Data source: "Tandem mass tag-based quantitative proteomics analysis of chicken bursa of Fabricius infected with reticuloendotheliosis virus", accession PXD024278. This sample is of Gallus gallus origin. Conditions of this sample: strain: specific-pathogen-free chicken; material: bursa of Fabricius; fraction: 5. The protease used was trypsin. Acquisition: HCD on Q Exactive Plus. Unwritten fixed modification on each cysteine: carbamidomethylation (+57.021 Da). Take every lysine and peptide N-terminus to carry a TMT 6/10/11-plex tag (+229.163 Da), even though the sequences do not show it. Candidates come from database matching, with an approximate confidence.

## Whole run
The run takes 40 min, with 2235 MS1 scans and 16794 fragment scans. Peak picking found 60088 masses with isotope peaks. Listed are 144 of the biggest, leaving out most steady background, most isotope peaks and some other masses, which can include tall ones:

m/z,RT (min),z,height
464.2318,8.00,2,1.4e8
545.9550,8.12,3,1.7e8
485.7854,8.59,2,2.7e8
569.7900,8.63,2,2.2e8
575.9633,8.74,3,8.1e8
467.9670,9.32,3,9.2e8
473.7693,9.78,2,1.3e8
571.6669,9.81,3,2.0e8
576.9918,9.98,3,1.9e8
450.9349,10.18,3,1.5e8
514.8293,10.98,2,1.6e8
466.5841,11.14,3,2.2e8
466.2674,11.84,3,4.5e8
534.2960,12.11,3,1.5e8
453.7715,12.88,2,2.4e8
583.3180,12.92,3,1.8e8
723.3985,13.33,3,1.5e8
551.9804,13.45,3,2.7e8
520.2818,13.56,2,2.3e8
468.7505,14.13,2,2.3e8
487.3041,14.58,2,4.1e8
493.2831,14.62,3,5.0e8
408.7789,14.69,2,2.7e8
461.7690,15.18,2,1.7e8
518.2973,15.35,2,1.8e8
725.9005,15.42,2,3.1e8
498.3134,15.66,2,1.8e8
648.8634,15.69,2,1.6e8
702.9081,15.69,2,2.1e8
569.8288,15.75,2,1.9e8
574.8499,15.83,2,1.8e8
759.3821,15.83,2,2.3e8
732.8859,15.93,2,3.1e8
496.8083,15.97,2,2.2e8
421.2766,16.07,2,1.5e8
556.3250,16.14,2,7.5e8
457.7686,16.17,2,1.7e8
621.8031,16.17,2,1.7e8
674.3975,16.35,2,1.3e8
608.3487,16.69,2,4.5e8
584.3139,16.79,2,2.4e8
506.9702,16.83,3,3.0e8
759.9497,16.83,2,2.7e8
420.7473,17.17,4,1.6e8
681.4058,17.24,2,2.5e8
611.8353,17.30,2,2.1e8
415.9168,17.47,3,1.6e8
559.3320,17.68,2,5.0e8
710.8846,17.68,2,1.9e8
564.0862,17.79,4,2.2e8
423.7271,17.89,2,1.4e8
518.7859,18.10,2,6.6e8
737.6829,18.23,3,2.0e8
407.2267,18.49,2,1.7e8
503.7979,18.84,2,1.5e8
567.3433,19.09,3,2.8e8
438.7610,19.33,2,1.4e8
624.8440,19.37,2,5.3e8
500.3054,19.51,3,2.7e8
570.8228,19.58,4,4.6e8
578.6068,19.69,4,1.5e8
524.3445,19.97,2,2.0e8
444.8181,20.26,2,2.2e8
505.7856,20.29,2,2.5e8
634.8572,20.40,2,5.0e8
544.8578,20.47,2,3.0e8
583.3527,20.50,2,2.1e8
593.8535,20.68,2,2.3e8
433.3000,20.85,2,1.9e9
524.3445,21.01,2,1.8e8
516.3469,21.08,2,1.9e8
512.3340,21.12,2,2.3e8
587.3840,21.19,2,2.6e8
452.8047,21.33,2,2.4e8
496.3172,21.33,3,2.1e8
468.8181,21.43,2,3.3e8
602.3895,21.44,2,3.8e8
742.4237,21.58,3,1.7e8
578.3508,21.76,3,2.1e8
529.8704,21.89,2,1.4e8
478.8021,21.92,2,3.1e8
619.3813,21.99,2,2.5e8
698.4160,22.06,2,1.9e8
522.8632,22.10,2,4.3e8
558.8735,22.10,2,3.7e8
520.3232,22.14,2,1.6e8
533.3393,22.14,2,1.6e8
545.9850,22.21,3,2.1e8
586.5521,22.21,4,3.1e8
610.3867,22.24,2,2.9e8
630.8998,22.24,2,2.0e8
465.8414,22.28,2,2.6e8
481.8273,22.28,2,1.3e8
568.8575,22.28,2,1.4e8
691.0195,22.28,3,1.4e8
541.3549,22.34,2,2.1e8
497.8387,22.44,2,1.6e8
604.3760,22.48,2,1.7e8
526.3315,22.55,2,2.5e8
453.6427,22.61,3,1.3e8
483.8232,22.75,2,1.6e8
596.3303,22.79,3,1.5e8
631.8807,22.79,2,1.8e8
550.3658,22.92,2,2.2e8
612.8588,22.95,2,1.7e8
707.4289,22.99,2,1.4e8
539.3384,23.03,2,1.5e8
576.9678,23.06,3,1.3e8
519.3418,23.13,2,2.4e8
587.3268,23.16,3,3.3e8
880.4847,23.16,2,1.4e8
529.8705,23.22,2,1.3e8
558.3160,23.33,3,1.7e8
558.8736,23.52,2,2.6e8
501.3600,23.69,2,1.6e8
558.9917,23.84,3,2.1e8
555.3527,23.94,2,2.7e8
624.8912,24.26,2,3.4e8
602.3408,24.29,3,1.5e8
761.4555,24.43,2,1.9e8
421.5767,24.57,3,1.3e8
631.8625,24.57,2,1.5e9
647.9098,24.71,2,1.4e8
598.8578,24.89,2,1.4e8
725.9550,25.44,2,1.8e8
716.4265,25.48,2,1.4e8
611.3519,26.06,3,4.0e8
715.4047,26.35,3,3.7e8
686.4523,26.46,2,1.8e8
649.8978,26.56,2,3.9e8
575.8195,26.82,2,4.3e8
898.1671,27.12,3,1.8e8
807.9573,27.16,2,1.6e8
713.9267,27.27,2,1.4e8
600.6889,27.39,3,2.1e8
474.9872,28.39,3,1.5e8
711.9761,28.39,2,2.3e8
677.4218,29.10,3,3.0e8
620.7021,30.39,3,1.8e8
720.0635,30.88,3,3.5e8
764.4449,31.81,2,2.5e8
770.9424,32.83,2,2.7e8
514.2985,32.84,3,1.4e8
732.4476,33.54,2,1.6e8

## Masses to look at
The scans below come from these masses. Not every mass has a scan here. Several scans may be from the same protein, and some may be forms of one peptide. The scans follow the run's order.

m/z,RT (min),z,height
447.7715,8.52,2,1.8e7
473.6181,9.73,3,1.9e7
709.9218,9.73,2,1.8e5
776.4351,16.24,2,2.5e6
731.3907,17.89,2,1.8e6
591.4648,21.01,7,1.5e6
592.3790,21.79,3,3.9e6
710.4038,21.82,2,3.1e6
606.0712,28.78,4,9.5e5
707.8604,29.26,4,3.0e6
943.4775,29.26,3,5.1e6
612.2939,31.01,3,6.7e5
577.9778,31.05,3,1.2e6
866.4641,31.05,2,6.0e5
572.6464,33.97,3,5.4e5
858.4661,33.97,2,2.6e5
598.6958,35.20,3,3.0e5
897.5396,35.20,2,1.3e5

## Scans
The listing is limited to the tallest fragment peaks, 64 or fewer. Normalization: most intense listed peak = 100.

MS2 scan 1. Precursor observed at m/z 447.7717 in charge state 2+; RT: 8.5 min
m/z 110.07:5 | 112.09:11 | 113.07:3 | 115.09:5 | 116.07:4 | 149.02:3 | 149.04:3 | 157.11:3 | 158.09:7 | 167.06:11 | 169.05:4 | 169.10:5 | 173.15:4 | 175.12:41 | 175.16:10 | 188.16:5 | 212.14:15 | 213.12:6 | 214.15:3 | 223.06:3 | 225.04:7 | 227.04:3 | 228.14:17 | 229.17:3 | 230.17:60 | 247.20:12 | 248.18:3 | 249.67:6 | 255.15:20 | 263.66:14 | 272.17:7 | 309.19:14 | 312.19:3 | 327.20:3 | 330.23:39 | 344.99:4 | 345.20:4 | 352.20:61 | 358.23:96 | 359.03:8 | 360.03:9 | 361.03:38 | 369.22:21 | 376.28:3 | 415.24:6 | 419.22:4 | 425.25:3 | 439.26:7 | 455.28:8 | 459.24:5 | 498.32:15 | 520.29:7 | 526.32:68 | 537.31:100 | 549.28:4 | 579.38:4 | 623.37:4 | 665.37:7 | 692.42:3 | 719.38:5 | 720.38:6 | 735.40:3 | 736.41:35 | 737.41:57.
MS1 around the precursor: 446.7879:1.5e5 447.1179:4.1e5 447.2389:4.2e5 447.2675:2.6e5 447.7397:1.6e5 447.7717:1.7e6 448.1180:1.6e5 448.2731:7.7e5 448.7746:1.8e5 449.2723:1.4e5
Peak labels:
- y5, 537.31
- b2, 358.23
- b4, 526.32
- y3-NH3, 352.20
- intact tag, 230.17
- y1, 175.12
- a2, 330.23
- y3, 369.22
- y2-NH3, 255.15
- a4, 498.32
- imm. R-NH3, 112.09
- b3, 455.28
- y2, 272.17
- prec-NH3++, 439.26
- y5-NH3, 520.29
- y1-NH3, 158.09
- int(PA), 169.10
- b5, 623.37
- y1-H2O, 157.11
Call: AGPAPPR, 60%; another sequence or form, 40%

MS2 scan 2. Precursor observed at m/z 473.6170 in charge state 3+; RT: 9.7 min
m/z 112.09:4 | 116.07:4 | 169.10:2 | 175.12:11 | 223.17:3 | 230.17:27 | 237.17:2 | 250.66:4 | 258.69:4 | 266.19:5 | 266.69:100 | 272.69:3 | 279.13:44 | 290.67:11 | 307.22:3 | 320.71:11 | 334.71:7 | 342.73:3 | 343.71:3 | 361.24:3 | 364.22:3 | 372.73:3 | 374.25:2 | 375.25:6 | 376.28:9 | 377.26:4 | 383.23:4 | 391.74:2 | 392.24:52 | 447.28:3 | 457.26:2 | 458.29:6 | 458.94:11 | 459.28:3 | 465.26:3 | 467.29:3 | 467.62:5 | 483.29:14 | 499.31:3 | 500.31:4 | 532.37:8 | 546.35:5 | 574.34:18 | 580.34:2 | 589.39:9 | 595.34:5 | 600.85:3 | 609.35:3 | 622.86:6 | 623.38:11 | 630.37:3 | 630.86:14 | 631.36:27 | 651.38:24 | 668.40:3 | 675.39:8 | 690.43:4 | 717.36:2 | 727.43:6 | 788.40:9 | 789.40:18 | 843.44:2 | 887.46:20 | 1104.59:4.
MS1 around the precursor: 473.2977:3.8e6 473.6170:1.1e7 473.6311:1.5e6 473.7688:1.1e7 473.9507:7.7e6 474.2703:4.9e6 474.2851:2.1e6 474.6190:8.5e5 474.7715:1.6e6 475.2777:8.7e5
Peak labels:
- y2++, 266.69
- intact tag, 230.17
- b7, 887.46
- b4, 574.34
- y1, 175.12
- b5, 675.39
- y2, 532.37
- y4-NH3, 727.43
- b8++, 622.86
- a4, 546.35
- prec-H2O+++, 467.62
- imm. R-NH3, 112.09
- y4++, 372.73
- y3-NH3, 630.37
- y4-NH3++, 364.22
- a3, 447.28
- b3-H2O, 457.26
Call: GSTVTPDKR, 90%

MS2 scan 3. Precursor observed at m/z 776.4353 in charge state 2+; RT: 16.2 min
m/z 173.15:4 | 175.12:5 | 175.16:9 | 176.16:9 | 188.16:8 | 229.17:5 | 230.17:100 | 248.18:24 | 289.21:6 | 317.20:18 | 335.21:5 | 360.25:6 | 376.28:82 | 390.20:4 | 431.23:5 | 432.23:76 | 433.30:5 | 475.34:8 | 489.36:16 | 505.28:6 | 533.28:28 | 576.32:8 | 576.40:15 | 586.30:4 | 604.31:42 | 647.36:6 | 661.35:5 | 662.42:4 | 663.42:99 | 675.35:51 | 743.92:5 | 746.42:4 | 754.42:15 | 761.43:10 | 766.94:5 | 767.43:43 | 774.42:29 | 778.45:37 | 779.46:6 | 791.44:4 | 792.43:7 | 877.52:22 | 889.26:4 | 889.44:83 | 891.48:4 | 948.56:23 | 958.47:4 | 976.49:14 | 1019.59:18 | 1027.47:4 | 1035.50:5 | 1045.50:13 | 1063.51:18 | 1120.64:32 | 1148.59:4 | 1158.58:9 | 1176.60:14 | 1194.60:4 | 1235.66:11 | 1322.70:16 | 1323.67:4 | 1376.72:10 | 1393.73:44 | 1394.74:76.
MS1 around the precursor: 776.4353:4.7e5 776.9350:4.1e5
Peak labels:
- intact tag, 230.17
- y4, 663.42
- b7, 889.44
- y1, 376.28
- b2, 432.23
- b5, 675.35
- prec-H2O++, 767.43
- b4, 604.31
- y5, 778.45
- y9, 1120.64
- b6, 774.42
- b3, 533.28
- y7, 948.56
- y6, 877.52
- b9, 1063.51
- y8, 1019.59
- b1, 317.20
- y2, 489.36
- y3, 576.40
- b10, 1176.60
- b9-H2O, 1045.50
- y10, 1235.66
- y5-NH3, 761.43
- b10-H2O, 1158.58
- a4, 576.32
- a5, 647.36
- a1, 289.21
- a3, 505.28
- a6, 746.42
- b4-H2O, 586.30
- b8-H2O, 958.47
Call: SDTAAVDSSIK, 99%

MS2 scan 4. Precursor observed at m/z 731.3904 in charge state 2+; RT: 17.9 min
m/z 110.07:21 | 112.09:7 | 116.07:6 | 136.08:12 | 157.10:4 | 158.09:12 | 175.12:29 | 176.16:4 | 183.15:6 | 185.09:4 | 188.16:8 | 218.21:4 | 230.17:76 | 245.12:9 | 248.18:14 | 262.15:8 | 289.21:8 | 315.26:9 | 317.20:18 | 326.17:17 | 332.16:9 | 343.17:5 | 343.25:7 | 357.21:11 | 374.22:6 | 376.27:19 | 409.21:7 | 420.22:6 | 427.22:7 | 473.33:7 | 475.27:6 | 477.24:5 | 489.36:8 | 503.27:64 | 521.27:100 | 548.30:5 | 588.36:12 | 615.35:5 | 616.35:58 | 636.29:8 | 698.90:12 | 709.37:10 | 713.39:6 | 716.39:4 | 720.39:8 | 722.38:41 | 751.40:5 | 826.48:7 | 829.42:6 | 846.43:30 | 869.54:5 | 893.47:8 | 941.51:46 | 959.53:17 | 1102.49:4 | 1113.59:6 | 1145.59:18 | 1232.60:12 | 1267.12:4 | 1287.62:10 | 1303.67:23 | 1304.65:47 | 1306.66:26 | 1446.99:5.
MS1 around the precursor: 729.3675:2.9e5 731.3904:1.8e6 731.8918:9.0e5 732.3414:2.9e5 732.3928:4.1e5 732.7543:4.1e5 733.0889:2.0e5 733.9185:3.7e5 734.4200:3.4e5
Peak labels:
- y5, 521.27
- intact tag, 230.17
- b3, 503.27
- b4, 616.35
- b7, 941.51
- prec-H2O++, 722.38
- y8, 846.43
- y1, 175.12
- b1, 317.20
- y11, 1145.59
- y9, 959.53
- int(PLD), 326.17
- a4, 588.36
- y1-NH3, 158.09
- y2-NH3, 245.12
- y3-NH3, 332.16
- a1, 289.21
- y6, 636.29
- y2, 262.15
- imm. R-NH3, 112.09
- b6, 826.48
- int(PLDT), 427.22
- y4, 420.22
- b5, 713.39
- b2, 374.22
- a3, 475.27
- y8-NH3, 829.42
- b9, 1113.59
Call: SGELPLDTASSR, 99%

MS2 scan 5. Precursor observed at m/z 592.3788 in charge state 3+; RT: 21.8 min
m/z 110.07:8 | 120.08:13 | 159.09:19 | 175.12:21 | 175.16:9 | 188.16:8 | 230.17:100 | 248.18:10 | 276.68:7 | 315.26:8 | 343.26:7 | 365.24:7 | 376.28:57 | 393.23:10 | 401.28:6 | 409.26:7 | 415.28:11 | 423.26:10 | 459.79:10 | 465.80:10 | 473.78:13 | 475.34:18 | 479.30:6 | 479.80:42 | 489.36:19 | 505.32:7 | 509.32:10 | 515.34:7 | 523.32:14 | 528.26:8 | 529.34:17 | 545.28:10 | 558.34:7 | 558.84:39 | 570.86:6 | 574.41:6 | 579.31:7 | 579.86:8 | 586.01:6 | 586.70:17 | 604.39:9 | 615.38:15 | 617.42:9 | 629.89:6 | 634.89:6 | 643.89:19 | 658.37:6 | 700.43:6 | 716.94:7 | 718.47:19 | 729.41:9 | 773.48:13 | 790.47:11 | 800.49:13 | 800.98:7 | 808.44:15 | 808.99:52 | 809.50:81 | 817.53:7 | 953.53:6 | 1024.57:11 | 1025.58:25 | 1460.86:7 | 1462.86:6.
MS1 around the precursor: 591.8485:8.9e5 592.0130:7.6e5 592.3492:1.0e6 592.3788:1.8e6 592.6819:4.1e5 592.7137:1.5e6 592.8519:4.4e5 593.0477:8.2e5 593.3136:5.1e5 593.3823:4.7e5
Peak labels:
- intact tag, 230.17
- y1, 376.28
- b4++, 479.80
- b7++, 643.89
- y4, 718.47
- y2, 489.36
- prec-NH3+++, 586.70
- b5++, 529.34
- b3++, 415.28
- y3, 617.42
- b6++, 579.86
- a1, 315.26
- y5, 817.53
- b1, 343.26
- y8++, 716.94
- y5++, 409.26
- b7-H2O++, 634.89
- b6-H2O++, 570.86
- b8++, 700.43
Call: LKEEVTQLK, 99%

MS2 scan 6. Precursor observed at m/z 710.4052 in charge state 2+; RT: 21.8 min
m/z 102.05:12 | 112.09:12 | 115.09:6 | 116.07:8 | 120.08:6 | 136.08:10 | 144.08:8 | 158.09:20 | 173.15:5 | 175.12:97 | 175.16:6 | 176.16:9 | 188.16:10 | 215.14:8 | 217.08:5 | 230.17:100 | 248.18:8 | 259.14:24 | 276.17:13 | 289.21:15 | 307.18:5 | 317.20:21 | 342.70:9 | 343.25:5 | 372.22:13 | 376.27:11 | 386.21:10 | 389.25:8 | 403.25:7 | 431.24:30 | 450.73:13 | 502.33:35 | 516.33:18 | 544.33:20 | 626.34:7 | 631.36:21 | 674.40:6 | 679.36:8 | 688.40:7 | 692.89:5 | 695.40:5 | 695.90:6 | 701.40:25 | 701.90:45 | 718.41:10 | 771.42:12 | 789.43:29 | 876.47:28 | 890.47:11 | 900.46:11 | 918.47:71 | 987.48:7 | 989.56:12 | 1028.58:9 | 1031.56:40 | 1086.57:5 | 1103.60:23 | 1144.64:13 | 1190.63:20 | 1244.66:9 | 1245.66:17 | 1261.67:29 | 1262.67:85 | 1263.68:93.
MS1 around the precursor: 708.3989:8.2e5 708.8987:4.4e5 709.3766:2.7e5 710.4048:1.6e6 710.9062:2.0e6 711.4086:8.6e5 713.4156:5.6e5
Peak labels:
- intact tag, 230.17
- y1, 175.12
- b7, 918.47
- b8, 1031.56
- y4, 502.33
- b2, 431.24
- b6, 789.43
- y8, 876.47
- prec-H2O++, 701.40
- y2-NH3, 259.14
- y10, 1103.60
- b4, 631.36
- b1, 317.20
- b3, 544.33
- y1-NH3, 158.09
- a3, 516.33
- a1, 289.21
- y2, 276.17
- b9, 1144.64
- y3-NH3, 372.22
- y9, 989.56
- imm. E, 102.05
- imm. R-NH3, 112.09
- b6-H2O, 771.42
- a7, 890.47
- b7-H2O, 900.46
- y6, 718.41
- int(LT), 215.14
- y3, 389.25
- a2, 403.25
- y10-NH3, 1086.57
- int(SE), 217.08
Call: SNLSASELLTR, 99%

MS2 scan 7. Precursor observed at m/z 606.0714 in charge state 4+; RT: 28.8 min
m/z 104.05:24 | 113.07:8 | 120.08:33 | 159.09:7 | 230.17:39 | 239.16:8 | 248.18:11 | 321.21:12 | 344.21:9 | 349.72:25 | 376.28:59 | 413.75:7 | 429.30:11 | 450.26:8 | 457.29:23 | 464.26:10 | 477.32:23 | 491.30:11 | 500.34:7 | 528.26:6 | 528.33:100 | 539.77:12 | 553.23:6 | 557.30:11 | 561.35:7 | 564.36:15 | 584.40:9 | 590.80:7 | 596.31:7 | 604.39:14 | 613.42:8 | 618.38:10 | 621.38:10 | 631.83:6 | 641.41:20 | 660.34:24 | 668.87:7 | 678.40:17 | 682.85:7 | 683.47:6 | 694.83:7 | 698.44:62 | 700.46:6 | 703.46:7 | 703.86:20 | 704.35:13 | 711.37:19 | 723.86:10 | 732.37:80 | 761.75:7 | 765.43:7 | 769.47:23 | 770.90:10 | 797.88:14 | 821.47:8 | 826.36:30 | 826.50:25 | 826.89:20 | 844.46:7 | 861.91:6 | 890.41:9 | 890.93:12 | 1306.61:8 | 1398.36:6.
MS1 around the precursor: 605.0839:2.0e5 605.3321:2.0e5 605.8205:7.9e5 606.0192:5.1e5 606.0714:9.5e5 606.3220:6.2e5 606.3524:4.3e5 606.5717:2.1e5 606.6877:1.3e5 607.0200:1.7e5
Peak labels:
- b3, 528.33
- b5, 698.44
- y1, 376.28
- intact tag, 230.17
- imm. F, 120.08
- imm. M, 104.05
- b4, 641.41
- a4, 613.42
- a3, 500.34
- imm. W, 159.09
- y12++, 861.91
Call: GLQLGPFPEM(+15.99)EWTNAQK with an M+1 precursor, 30%; another sequence or form, 70%

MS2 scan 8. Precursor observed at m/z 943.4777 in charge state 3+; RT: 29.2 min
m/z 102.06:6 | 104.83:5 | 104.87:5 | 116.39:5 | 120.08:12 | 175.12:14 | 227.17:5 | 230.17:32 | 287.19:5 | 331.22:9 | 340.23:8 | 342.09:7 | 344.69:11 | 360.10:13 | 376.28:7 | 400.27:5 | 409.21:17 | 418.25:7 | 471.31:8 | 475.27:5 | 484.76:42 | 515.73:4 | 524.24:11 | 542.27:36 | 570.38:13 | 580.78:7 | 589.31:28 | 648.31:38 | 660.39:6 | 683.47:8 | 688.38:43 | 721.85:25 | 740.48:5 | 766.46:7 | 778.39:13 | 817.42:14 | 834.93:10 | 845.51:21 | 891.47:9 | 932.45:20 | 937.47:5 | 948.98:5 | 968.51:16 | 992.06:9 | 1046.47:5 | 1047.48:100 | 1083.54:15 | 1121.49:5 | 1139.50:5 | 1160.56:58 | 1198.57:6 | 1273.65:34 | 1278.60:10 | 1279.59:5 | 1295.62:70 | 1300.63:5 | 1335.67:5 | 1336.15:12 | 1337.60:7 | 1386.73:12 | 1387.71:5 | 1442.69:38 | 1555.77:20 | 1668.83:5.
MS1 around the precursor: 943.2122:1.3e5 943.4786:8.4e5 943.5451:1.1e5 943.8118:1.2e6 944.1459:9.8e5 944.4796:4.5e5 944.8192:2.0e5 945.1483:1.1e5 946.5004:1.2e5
Peak labels:
- b8, 1047.48
- y8, 1295.62
- b9, 1160.56
- b5, 688.38
- y5++, 484.76
- y8++, 648.31
- y9, 1442.69
- y6++, 542.27
- b10, 1273.65
- intact tag, 230.17
- b4, 589.31
- y9++, 721.85
- y10, 1555.77
- b7, 932.45
- y5, 968.51
- y6, 1083.54
- y1, 175.12
- b6, 817.42
- int(EDD), 360.10
- y10++, 778.39
- imm. F, 120.08
- b11, 1386.73
- y8-NH3, 1278.60
- y11++, 834.93
- y12++, 891.47
- b1, 331.22
- y3++, 340.23
- int(EDD-H2O), 342.09
- b2, 418.25
- imm. E, 102.06
- a5, 660.39
- y7, 1198.57
- prec-H2O+++, 937.47
- int(LI), 227.17
- y13++, 948.98
- b3, 475.27
Call: TSGNVEDDLIIFPDDCEFKR, 99%

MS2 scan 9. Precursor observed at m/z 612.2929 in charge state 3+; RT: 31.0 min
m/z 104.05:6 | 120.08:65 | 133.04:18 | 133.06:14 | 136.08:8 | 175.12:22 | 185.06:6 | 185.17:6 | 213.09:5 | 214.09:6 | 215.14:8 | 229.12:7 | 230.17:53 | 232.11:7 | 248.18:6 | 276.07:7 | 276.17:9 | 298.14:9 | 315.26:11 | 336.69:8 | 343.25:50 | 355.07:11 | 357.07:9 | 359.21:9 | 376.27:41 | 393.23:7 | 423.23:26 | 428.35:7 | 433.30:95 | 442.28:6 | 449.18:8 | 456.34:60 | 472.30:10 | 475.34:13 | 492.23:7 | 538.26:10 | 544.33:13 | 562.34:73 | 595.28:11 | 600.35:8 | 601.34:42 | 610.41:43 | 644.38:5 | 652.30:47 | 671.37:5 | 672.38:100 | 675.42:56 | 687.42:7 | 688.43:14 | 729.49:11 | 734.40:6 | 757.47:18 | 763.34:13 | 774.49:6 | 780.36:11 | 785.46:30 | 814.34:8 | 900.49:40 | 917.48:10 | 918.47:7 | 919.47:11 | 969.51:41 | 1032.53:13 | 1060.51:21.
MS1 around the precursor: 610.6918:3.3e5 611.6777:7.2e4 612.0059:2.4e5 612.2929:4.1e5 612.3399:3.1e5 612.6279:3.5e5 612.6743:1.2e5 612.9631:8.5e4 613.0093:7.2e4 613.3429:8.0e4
Peak labels: none made
Call: unassigned

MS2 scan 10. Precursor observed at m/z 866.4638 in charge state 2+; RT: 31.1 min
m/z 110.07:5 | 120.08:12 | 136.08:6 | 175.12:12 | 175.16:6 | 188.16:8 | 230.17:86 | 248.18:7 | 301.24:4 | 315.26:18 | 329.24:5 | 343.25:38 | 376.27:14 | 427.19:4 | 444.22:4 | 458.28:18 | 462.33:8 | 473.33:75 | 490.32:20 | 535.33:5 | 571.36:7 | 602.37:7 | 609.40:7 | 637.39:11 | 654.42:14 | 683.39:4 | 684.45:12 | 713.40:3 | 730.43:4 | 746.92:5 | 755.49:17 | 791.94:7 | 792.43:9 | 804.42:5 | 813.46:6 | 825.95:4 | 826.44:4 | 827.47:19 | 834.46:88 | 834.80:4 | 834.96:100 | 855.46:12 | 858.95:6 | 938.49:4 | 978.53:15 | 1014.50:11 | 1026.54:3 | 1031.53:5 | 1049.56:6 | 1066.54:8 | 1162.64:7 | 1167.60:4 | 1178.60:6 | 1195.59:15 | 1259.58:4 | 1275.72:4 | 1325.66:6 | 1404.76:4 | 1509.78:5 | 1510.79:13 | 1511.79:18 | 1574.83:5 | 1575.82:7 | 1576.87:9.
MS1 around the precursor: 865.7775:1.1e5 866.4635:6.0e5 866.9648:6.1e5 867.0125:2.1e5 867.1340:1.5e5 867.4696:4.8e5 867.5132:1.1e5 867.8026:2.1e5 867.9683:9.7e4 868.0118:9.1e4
Peak labels:
- prec-CH4SO++ iso1, 834.96
- prec-CH4SO++, 834.46
- intact tag, 230.17
- y2, 473.33
- b1, 343.25
- b2, 490.32
- a4, 827.47
- a1, 315.26
- b7-CH4SO, 1195.59
- y1, 376.27
- b4, 855.46
- imm. F, 120.08
- b3, 637.39
- a2, 462.33
- y3, 602.37
- a3, 609.40
- y7-CH4SO, 1178.60
- y6-CH4SO, 1031.53
- y4, 730.43
- b5-CH4SO, 938.49
- y4-NH3, 713.40
Call: LFFW(+31.99)M(+15.99)QEPK, 90%

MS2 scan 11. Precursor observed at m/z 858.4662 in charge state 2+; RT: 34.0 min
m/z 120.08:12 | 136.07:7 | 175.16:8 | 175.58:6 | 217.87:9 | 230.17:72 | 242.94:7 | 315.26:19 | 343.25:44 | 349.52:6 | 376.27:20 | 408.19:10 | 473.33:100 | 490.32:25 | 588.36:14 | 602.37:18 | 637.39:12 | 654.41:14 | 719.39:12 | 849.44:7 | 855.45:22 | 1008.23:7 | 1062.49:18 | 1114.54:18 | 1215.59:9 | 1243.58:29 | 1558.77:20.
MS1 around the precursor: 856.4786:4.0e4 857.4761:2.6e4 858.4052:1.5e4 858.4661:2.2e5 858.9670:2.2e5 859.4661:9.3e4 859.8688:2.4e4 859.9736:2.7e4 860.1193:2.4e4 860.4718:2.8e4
Against scan 10, the neutral mass is about 16.00 Da lighter. The peaks in common include scan 10's b1, b2, b3, b4, y1, y2 and y3.
Peak labels:
- y2, 473.33
- intact tag, 230.17
- b1, 343.25
- b2, 490.32
- b4, 855.45
- y1, 376.27
- a1, 315.26
- y3, 602.37
- b3, 637.39
- imm. F, 120.08
Call: LFFW(+31.99)MQEPK, 90%

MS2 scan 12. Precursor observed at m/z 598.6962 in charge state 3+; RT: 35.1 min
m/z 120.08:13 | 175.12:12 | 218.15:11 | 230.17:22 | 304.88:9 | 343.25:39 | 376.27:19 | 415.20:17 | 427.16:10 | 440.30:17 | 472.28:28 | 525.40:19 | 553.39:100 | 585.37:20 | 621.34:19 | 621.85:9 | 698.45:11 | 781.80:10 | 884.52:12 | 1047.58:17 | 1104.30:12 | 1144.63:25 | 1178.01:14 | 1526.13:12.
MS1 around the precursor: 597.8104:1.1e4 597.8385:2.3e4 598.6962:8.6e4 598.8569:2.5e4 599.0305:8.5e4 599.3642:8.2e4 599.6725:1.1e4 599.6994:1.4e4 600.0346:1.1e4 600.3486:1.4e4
Peak labels:
- b3, 553.39
- b1, 343.25
- y4, 472.28
- y10, 1144.63
- intact tag, 230.17
- y5, 585.37
- a3, 525.40
- y11++, 621.34
- b2, 440.30
- y9, 1047.58
- int(PPYG), 415.20
- y8, 884.52
- y1, 175.12
- y6, 698.45
Call: IPIPPYGELLTVPR, 99%

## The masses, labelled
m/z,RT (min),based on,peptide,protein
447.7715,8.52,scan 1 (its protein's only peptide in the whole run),AGPAPPR (uncertain),"RAB11FIP3, if the peptide is right (rests on one peptide)"
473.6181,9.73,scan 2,GSTVTPDKR,ADRM1
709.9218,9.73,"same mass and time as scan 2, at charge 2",GSTVTPDKR,ADRM1
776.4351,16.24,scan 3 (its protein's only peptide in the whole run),SDTAAVDSSIK,ZWILCH (rests on one peptide)
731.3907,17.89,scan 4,SGELPLDTASSR,LUZP1
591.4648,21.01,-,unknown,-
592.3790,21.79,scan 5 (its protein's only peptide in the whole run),LKEEVTQLK,SPAG5 (rests on one peptide)
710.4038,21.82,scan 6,SNLSASELLTR,LUZP1
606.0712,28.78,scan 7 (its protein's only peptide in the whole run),GLQLGPFPEM(+15.99)EWTNAQK with an M+1 precursor (only a guess),"DLG2, if the peptide is right (rests on one peptide)"
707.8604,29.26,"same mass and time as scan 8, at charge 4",TSGNVEDDLIIFPDDCEFKR,ADRM1
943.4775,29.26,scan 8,TSGNVEDDLIIFPDDCEFKR,ADRM1
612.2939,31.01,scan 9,unknown,-
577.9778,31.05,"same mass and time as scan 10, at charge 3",LFFW(+31.99)M(+15.99)QEPK,ADRM1
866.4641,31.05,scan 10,LFFW(+31.99)M(+15.99)QEPK,ADRM1
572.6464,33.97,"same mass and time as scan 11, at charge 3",LFFW(+31.99)MQEPK,ADRM1
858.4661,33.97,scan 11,LFFW(+31.99)MQEPK,ADRM1
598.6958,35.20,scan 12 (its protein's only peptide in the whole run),IPIPPYGELLTVPR,SH2D2A (rests on one peptide)
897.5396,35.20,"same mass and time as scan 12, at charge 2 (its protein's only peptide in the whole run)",IPIPPYGELLTVPR,SH2D2A (rests on one peptide)

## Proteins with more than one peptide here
- Scans 2, 8, 10 and 11: 3 peptides of Proteasomal ubiquitin receptor ADRM1 (ADRM1, Q98SH3). These scans cover residues 35-43, 65-84 and 105-113 of its 406 residues.
- Scans 4 and 6: 2 peptides of Leucine zipper protein 1 (LUZP1, A0A8V0YPS1). These scans cover residues 909-920 and 1014-1024 of its 1111 residues.